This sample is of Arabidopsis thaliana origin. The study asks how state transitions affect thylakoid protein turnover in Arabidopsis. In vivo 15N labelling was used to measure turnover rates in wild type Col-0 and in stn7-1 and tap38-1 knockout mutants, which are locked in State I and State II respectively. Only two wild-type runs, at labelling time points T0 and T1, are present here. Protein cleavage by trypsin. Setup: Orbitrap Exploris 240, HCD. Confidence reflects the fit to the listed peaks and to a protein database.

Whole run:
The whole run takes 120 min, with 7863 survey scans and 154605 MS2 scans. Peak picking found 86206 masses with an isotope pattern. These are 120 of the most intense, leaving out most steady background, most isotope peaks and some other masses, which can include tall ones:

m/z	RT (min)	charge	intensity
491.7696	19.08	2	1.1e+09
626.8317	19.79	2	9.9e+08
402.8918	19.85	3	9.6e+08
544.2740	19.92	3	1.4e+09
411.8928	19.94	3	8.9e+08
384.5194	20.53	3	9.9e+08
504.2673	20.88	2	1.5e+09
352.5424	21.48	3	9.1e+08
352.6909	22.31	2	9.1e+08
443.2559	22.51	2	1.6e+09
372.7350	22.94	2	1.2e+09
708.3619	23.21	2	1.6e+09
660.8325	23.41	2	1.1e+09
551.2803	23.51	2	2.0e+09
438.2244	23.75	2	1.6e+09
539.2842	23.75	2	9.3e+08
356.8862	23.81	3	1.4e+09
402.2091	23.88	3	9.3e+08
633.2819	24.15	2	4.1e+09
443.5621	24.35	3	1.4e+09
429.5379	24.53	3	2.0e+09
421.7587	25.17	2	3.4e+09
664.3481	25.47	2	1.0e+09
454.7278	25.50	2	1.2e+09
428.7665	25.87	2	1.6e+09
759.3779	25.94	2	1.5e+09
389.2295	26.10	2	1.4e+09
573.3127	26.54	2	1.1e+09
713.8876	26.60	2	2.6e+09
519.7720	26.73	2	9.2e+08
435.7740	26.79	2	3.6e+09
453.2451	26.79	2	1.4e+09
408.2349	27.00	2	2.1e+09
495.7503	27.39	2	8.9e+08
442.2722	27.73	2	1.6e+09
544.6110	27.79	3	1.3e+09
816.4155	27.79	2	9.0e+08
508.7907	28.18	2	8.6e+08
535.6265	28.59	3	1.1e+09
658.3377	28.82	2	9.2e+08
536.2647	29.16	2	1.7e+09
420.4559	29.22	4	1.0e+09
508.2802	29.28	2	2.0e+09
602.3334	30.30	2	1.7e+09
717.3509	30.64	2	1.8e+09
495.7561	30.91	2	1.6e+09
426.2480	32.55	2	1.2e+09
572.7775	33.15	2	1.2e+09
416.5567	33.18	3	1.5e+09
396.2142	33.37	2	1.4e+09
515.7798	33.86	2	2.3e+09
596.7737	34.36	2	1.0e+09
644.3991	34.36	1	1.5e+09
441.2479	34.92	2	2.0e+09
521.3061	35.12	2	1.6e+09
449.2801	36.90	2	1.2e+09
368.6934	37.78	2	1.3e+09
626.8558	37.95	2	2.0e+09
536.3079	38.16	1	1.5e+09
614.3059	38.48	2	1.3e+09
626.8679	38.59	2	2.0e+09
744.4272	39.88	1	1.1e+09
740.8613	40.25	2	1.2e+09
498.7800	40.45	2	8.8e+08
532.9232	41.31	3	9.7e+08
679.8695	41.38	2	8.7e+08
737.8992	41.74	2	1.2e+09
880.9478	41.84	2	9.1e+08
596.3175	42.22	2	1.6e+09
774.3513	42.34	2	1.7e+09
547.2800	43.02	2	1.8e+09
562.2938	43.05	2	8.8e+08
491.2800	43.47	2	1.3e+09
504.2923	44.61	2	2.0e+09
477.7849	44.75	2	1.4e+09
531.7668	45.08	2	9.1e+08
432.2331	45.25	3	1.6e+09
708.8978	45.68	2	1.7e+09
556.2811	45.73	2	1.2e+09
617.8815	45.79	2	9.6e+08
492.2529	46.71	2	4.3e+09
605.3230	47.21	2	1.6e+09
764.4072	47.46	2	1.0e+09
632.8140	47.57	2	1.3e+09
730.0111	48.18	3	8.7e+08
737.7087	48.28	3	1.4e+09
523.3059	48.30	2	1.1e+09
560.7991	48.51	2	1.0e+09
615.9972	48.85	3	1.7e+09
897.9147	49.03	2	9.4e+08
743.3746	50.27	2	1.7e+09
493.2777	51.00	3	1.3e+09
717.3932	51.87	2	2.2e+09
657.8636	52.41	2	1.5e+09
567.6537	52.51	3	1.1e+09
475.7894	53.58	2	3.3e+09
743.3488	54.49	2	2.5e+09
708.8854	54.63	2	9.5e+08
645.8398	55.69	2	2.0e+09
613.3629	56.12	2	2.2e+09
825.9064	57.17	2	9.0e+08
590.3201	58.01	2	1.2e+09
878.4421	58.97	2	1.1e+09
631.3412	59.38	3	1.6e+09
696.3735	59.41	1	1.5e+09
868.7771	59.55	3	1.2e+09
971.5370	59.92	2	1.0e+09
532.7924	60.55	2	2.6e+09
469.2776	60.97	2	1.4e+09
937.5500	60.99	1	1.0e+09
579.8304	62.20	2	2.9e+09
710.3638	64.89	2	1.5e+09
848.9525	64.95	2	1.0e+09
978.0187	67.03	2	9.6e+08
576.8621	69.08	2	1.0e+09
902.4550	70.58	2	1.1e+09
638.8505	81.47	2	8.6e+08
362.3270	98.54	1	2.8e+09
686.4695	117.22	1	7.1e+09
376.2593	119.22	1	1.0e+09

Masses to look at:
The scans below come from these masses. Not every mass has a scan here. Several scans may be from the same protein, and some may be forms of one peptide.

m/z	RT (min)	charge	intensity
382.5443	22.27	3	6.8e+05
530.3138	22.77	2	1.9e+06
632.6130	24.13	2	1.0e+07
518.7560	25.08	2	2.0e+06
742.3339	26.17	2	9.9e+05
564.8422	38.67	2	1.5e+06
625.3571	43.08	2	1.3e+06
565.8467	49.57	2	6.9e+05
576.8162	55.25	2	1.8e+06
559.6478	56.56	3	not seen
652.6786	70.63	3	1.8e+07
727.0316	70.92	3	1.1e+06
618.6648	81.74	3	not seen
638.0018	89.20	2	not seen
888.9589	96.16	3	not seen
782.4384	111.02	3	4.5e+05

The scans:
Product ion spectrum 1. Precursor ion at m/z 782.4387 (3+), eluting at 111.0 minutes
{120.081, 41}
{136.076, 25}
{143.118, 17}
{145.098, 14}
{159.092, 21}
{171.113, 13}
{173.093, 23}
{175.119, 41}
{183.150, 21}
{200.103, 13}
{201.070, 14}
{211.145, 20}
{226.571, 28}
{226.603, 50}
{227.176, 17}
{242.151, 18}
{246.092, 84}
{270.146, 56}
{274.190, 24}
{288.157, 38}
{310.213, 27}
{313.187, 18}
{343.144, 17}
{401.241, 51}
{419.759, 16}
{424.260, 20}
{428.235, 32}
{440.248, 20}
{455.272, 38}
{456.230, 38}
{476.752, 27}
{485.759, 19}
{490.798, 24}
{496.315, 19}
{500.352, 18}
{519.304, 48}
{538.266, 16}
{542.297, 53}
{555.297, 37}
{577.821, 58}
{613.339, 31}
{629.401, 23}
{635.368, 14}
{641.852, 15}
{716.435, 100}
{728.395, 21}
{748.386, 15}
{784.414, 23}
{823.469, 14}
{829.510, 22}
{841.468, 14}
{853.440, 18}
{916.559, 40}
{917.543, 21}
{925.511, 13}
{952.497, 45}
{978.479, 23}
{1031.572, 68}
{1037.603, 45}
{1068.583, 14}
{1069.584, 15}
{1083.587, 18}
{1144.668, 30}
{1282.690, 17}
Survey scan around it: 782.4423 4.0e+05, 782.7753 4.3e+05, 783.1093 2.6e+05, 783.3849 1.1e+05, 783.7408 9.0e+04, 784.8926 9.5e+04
Peaks accounted for: 175.119: y1; 270.146: b3-H2O; 274.190: y2; 288.157: b3; 401.241: b4; 496.315: b5-H2O; 500.352: y4; 629.401: y5; 716.435: y6; 829.510: y7; 916.559: y8; 1031.572: y9; 1144.668: y10
Proposed peptide: SSILILDEATSALDSLSELLVR 99%

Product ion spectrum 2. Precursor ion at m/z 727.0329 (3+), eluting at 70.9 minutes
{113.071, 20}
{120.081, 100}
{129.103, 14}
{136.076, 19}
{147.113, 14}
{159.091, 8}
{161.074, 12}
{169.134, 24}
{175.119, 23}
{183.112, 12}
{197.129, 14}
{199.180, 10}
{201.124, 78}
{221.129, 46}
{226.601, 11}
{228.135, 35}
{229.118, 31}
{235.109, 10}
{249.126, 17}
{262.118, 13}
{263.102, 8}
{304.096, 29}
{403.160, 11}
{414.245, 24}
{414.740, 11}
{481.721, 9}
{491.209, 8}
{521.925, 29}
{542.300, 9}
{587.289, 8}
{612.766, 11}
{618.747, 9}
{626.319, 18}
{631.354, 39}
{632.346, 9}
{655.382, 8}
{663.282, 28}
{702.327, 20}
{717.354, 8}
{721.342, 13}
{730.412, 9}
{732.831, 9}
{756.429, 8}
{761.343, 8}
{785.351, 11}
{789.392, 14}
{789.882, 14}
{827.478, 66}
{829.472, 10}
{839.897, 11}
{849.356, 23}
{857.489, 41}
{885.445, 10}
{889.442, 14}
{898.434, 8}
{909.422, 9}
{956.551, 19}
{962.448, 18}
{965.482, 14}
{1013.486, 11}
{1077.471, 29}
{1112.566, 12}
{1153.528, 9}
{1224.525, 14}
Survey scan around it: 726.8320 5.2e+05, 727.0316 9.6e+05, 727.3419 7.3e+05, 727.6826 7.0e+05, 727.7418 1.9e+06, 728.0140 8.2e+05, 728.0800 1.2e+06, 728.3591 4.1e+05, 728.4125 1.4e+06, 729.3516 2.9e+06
Peaks accounted for: 120.081: F immonium; 129.103: y1-H2O; 147.113: y1; 159.091: W immonium; 228.135: b3; 721.342: precursor-NH3+++; 732.831: y12++; 789.392: y13++
Proposed peptide: GAVFNLLLDDGWDKEVMEK 60%

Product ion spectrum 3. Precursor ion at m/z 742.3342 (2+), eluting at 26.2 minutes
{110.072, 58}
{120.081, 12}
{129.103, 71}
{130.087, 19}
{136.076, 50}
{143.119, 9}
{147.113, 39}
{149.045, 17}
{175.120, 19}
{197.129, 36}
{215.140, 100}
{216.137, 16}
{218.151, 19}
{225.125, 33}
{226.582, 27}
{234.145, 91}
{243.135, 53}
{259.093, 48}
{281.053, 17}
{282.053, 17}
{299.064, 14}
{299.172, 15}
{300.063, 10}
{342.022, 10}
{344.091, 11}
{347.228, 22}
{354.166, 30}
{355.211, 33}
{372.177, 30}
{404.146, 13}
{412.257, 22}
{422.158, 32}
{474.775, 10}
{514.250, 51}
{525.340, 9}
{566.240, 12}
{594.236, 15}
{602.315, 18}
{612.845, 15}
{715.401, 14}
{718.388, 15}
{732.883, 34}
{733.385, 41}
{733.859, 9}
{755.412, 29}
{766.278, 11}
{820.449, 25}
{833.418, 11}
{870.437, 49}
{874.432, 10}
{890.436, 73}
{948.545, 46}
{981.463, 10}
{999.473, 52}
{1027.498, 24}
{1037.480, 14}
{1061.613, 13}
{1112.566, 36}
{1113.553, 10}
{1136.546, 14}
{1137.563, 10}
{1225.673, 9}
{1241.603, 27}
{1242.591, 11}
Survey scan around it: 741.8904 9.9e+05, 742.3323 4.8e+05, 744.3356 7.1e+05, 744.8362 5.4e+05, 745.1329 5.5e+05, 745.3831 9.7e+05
Peaks accounted for: 110.072: H immonium; 175.120: y1; 344.091: b3; 514.250: y9++; 566.240: a5; 594.236: b5; 718.388: y6; 766.278: b7; 833.418: y7; 890.436: y8; 1027.498: y9
Proposed peptide: C[+39.9949]EALHGDISQSQR 70%

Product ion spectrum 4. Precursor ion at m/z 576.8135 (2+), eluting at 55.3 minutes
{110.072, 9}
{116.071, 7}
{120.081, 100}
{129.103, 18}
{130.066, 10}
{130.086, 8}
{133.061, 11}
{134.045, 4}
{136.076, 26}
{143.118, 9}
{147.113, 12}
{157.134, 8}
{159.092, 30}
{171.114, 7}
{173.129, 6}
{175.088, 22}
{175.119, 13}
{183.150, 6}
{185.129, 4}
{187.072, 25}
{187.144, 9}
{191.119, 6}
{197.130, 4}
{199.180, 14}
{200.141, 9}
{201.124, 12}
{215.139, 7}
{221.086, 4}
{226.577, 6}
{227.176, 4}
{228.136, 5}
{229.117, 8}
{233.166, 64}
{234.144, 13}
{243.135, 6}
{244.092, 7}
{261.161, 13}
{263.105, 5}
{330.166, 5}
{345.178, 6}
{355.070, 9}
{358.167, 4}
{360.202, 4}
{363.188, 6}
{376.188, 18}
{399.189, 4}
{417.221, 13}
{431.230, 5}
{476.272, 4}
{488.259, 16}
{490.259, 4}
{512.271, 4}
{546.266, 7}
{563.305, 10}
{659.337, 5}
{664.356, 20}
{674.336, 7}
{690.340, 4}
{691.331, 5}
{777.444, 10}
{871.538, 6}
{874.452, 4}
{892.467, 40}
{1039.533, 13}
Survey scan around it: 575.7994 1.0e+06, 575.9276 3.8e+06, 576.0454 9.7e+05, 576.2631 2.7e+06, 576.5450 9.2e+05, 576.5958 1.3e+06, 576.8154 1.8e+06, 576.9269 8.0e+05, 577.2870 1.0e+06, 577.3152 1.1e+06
Peaks accounted for: 120.081: F immonium; 129.103: y1-H2O; 130.086: y1-NH3; 147.113: y1; 173.129: int SL-CO; 187.144: int LT-CO; 197.130: int LT-H2O; 201.124: int SL; 215.139: int LT; 229.117: int DL; 233.166: a2; 234.144: y2; 243.135: int LE; 261.161: b2; 263.105: int FD; 330.166: int DLT; 345.178: y3-H2O; 363.188: y3; 376.188: b3; 476.272: y4; 563.305: y5; 659.337: b6-H2O; 664.356: y6; 777.444: y7; 874.452: y8-H2O; 892.467: y8; 1039.533: y9
Proposed peptide: LFDLTSLESK 99%

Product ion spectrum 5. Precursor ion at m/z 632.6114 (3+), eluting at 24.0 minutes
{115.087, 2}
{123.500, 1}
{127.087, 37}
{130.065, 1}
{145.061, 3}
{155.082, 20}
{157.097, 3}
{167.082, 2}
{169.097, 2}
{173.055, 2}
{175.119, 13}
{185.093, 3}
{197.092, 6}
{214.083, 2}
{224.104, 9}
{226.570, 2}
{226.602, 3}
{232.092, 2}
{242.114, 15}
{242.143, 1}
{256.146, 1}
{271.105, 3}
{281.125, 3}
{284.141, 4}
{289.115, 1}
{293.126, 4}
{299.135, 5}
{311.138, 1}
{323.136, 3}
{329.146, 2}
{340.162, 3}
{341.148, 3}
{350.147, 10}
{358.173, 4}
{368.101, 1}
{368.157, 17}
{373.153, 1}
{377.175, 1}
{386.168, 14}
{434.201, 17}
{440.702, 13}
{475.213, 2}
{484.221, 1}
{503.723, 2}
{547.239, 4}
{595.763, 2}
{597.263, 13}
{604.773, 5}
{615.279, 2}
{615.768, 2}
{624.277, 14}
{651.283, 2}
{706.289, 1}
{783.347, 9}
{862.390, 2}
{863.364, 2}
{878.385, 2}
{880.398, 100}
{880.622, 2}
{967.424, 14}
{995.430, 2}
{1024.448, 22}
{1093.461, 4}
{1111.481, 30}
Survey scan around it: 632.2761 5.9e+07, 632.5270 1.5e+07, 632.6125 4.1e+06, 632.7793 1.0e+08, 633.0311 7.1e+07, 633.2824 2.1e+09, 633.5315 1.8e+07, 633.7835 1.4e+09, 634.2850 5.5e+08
Peaks accounted for: 145.061: b2; 175.119: y1; 299.135: y5++; 377.175: y3; 434.201: y4; 597.263: y5; 863.364: y8-NH3; 967.424: y9
Proposed peptide: SGFGSFGMRSPEGYGSDR as its M+2 isotope 70%

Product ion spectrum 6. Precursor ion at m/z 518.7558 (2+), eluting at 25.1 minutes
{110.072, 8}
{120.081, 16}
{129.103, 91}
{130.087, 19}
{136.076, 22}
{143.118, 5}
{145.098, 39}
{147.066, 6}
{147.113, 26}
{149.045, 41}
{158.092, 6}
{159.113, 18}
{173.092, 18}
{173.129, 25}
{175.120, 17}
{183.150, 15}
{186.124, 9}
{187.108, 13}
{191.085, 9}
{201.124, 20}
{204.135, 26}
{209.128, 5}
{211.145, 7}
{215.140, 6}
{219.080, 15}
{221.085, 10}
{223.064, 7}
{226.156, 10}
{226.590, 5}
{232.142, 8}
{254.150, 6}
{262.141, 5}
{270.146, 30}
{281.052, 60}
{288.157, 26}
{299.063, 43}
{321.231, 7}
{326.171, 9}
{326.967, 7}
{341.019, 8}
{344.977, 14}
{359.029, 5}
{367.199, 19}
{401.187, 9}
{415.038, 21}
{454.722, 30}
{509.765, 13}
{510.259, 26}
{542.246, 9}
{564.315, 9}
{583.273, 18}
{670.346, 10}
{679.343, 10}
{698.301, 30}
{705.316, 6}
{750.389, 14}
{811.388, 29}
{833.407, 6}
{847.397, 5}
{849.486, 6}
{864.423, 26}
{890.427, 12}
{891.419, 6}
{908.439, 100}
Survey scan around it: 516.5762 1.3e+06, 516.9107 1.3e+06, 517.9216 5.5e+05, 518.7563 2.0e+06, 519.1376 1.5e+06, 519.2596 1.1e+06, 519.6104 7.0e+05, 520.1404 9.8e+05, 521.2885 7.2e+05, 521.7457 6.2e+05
Peaks accounted for: 120.081: F immonium; 145.098: a2; 158.092: y1-NH3; 173.092: b2; 175.120: y1; 564.315: y4; 679.343: y5; 847.397: y7-NH3; 864.423: y7
Proposed peptide: TANADEFIR 90%

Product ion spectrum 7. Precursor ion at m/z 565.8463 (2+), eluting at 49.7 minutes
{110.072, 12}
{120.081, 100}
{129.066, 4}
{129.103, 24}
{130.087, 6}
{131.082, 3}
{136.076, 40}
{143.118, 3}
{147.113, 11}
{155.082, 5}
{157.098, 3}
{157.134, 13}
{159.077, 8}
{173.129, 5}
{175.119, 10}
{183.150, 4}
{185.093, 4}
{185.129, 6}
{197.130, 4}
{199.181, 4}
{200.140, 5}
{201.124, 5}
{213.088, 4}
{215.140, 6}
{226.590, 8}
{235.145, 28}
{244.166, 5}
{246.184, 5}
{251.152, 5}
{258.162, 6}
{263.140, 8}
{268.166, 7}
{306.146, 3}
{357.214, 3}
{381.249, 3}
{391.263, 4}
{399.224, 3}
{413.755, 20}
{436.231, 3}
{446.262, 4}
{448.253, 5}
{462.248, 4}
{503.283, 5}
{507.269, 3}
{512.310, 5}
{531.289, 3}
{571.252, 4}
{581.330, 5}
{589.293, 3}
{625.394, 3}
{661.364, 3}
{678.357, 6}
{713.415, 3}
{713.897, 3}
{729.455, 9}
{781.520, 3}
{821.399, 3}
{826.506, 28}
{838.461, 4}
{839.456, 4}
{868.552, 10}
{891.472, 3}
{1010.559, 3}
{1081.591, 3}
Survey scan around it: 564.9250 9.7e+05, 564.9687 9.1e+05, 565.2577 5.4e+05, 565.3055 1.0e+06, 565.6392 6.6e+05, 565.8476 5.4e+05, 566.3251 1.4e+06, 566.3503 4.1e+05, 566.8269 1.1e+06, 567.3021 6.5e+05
Peaks accounted for: 129.103: y1-H2O; 130.087: y1-NH3; 136.076: Y immonium; 147.113: y1; 235.145: a2; 244.166: y2; 263.140: b2; 391.263: y7++; 399.224: int SPTL; 781.520: y7; 868.552: y8
Proposed peptide: YVSPTLLLPK 99%
Looks chimeric with: TGFPGLIAEVK [z=2] - 159.077: b2; 246.184: y2; 306.146: b3; 446.262: y4; 729.455: y7; 826.506: y8

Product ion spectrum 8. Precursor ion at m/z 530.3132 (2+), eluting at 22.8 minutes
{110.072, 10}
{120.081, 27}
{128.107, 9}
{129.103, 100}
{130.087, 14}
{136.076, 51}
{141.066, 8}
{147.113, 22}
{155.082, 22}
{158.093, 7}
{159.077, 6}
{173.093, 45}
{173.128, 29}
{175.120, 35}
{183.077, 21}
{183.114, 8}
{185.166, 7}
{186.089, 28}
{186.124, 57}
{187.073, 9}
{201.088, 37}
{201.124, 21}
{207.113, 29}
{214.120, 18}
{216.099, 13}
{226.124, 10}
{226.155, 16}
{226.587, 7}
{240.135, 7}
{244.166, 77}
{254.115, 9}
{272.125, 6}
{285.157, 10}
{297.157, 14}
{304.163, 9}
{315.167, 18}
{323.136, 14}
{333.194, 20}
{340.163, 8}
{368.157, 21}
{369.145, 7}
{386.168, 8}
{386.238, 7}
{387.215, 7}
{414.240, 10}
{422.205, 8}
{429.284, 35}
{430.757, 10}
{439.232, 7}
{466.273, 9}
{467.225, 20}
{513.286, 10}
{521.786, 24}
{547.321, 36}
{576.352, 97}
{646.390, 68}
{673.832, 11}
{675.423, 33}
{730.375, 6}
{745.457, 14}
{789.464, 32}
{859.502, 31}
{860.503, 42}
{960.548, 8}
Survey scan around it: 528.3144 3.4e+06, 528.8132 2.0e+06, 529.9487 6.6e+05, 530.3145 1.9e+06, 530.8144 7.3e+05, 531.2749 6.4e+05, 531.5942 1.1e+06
Peaks accounted for: 158.093: y1-NH3; 173.128: a2; 175.120: y1; 183.114: b2-H2O; 201.124: b2; 297.157: b3-H2O; 315.167: b3; 386.238: a4; 414.240: b4; 547.321: y5; 646.390: y6; 745.457: y7; 859.502: y8; 960.548: y9
Proposed peptide: VTNVVTVTAR 99%

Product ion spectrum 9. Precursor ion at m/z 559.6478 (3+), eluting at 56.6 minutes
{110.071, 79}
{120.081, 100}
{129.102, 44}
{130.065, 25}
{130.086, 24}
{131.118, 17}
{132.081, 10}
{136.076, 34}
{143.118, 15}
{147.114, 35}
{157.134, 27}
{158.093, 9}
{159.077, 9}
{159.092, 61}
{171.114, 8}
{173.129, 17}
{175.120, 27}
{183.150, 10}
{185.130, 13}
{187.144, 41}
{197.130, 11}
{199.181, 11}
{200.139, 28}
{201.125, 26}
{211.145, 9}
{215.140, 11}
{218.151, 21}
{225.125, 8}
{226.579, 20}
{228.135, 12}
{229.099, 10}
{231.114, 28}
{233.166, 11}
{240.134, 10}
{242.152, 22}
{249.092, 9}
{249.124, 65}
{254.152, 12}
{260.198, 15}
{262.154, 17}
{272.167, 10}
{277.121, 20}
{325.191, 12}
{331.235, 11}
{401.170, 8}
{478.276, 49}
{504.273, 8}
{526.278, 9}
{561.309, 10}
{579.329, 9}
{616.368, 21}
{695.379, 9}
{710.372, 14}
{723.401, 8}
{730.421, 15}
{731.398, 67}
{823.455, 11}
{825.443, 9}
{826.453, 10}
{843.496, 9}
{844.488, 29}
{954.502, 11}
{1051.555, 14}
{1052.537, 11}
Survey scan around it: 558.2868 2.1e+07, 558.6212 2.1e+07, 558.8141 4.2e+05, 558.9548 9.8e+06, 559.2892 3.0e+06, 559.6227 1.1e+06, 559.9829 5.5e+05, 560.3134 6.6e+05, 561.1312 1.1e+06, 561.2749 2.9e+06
Peaks accounted for: 110.071: H immonium; 129.102: y1-H2O; 130.086: y1-NH3; 147.114: y1; 225.125: b2-NH3; 242.152: b2; 478.276: y4; 526.278: y9++; 579.329: y5; 710.372: y6; 823.455: y7; 954.502: y8; 1051.555: y9
Proposed peptide: IQAISLPMIMTPPHK 99%

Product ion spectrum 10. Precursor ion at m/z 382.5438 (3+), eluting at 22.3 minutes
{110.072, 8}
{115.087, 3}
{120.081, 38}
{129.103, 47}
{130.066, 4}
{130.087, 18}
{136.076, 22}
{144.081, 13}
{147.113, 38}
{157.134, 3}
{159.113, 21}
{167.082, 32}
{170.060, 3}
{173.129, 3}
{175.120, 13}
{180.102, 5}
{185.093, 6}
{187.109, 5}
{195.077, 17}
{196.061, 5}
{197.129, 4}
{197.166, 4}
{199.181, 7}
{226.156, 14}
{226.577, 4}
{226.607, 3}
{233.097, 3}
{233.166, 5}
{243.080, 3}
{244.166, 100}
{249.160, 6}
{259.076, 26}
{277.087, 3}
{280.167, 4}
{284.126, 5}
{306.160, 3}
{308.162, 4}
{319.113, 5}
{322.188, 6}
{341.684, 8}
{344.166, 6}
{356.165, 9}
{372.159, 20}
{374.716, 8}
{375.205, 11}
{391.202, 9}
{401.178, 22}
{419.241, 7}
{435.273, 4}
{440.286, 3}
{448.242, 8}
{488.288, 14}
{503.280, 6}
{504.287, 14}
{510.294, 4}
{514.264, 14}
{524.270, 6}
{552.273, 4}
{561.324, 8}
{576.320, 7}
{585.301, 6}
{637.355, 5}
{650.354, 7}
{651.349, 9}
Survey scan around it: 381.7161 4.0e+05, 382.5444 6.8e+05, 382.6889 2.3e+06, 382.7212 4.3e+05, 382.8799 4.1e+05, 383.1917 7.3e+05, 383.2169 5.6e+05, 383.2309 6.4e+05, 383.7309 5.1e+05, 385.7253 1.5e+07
Peaks accounted for: 129.103: y1-H2O; 130.087: y1-NH3; 147.113: y1; 401.178: b3; 448.242: y4; 514.264: b4; 561.324: y5; 585.301: b5
Proposed peptide: REDLALDSVK 98%

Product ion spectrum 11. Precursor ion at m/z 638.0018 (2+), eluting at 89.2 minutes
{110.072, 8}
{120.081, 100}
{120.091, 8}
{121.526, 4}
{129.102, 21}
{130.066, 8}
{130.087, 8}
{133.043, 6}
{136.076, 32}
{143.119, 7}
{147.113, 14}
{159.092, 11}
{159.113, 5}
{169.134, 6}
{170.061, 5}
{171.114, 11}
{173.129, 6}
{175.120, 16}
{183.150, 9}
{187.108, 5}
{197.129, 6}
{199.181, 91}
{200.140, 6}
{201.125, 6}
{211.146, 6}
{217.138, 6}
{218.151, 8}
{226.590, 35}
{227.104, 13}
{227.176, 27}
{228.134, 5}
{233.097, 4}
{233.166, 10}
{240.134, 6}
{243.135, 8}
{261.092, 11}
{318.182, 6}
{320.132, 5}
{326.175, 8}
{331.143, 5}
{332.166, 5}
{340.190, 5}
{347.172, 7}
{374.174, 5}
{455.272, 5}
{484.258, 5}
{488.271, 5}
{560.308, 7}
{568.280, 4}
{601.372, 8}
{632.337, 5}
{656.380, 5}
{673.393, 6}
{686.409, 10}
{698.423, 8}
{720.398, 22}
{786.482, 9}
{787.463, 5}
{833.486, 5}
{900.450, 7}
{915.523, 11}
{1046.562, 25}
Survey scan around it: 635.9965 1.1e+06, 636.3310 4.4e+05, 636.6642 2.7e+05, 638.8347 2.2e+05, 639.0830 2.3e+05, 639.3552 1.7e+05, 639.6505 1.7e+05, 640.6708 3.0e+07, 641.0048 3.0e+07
Peaks accounted for: nothing assigned
Proposed peptide: none found

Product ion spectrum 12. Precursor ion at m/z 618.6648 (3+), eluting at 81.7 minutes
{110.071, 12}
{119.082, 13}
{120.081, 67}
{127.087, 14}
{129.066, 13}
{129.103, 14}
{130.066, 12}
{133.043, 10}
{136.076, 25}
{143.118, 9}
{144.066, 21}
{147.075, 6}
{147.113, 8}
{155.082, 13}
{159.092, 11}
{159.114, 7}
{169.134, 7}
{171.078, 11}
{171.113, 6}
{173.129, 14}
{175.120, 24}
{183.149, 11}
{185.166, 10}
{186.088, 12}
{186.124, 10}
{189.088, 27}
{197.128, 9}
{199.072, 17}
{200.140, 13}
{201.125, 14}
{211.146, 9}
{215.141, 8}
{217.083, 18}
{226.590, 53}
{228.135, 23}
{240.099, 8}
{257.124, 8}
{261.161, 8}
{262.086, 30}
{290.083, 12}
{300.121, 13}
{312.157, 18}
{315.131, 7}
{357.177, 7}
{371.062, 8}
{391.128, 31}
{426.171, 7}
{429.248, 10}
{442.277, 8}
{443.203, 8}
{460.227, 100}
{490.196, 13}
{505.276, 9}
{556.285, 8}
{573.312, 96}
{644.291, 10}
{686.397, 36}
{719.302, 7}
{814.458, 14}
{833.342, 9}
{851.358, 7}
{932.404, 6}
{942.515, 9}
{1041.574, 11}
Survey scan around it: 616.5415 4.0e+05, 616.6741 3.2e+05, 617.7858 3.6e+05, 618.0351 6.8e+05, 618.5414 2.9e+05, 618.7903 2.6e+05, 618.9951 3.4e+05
Peaks accounted for: nothing assigned
Proposed peptide: no peptide assigned

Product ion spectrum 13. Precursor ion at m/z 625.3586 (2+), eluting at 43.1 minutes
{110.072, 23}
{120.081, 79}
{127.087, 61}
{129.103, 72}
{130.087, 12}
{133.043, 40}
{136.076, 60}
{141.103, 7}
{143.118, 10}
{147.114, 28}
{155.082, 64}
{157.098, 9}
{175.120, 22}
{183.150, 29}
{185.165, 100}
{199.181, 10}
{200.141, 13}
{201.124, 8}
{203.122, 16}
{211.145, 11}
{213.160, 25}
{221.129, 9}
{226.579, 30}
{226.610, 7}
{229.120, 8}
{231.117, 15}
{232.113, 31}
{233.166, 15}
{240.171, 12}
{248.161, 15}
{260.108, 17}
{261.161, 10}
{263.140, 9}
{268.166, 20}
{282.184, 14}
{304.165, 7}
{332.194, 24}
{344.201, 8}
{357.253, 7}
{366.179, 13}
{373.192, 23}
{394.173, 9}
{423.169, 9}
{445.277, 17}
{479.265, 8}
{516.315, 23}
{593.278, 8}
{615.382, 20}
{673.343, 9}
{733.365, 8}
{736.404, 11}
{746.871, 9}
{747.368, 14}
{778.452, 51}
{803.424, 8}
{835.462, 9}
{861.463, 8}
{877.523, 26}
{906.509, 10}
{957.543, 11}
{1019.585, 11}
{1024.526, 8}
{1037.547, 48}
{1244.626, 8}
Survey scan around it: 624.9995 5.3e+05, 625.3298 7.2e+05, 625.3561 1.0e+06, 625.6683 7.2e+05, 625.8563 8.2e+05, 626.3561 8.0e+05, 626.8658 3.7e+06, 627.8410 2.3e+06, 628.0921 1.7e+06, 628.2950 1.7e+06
Peaks accounted for: 136.076: Y immonium; 175.120: y1; 203.122: a2; 231.117: b2; 344.201: b3; 736.404: y6; 835.462: y7; 906.509: y8; 1019.585: y9
Proposed peptide: MVIAVTPTYVR 70%

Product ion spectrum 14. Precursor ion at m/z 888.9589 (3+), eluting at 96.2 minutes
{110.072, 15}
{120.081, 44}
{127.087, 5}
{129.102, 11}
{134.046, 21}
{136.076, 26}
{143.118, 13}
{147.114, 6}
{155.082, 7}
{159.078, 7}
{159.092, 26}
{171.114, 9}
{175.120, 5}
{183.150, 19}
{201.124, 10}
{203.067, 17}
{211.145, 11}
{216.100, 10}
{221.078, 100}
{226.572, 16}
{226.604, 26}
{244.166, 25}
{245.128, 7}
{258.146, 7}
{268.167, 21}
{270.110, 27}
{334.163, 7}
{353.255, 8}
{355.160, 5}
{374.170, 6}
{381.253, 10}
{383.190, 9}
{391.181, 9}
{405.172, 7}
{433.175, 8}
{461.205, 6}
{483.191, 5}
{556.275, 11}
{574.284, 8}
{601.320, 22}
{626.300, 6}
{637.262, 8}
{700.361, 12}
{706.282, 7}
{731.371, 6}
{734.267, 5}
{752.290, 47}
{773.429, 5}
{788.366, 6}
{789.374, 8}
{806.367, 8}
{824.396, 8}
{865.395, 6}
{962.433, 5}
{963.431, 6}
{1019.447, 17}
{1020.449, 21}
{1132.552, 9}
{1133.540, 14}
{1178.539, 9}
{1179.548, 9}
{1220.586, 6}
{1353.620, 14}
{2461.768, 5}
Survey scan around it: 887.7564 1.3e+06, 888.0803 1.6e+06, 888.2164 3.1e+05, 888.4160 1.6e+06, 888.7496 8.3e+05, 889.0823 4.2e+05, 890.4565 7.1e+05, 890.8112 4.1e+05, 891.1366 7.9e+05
Peaks accounted for: nothing assigned
Proposed peptide: no peptide assigned

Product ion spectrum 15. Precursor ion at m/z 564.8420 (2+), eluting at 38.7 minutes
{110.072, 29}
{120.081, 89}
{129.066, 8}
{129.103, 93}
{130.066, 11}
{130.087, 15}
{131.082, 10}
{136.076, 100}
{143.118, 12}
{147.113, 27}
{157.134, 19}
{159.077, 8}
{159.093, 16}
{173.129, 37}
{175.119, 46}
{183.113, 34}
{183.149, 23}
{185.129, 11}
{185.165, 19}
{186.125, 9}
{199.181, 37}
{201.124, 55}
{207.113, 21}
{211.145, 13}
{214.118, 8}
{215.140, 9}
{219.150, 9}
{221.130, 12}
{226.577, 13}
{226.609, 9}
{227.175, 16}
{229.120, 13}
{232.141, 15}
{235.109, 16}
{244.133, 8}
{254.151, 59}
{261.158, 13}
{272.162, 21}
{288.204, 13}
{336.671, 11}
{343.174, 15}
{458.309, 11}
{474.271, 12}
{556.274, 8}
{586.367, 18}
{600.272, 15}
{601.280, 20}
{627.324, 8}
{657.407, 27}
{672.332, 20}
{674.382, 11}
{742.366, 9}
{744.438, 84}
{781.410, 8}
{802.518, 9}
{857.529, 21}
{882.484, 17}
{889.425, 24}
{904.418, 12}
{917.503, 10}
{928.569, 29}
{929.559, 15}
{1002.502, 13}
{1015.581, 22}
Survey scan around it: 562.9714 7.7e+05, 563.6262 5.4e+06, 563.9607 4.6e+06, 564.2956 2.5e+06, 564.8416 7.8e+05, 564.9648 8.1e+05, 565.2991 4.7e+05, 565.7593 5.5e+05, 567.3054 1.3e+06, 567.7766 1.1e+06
Peaks accounted for: 173.129: a2; 175.119: y1; 183.113: b2-H2O; 201.124: b2; 254.151: b3-H2O; 272.162: b3; 288.204: y2; 458.309: y4; 586.367: y5; 657.407: y6; 744.438: y7; 857.529: y8; 928.569: y9
Proposed peptide: LSALSAQAVLR 99%

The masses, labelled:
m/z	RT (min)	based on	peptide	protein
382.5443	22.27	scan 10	REDLALDSVK	RH38
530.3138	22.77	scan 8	VTNVVTVTAR	TOG domain-containing protein (A0A5S9Y454)
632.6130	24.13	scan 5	SGFGSFGMRSPEGYGSDR as its M+2 isotope (uncertain)	RH53, if the peptide is right
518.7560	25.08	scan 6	TANADEFIR	ABCB29
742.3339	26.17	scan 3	C[+39.9949]EALHGDISQSQR (uncertain)	RH53, if the peptide is right
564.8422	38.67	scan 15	LSALSAQAVLR	TOG domain-containing protein (A0A5S9Y454)
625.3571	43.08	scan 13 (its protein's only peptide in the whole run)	MVIAVTPTYVR (uncertain)	IRX14, if the peptide is right (rests on one peptide)
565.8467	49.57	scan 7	YVSPTLLLPK	TOG domain-containing protein (A0A5S9Y454)
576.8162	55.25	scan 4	LFDLTSLESK	ABCB29
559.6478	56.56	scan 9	IQAISLPMIMTPPHK	RH38
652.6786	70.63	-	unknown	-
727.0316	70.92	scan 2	GAVFNLLLDDGWDKEVMEK (uncertain)	RH38, if the peptide is right
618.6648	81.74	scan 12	unknown	-
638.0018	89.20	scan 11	unknown	-
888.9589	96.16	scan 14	unknown	-
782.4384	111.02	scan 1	SSILILDEATSALDSLSELLVR	ABCB29

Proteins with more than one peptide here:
- Scans 1, 4 and 6: 3 peptides of ABC transporter B family member 29, chloroplastic (ABCB29, Q9LZB8). These scans cover residues 370-379, 511-519 and 554-575 of its 634 residues.
- Scans 7, 8 and 15: 3 peptides of TOG domain-containing protein (C24_LOCUS22139, A0A5S9Y454). These scans cover residues 204-213 and 318-338 of its 352 residues.
- Scans 9 and 10: 2 peptides of DEAD-box ATP-dependent RNA helicase 38 (RH38, Q93ZG7). These scans cover residues 118-132 and 305-314 of its 496 residues. Scan 2 may belong here too.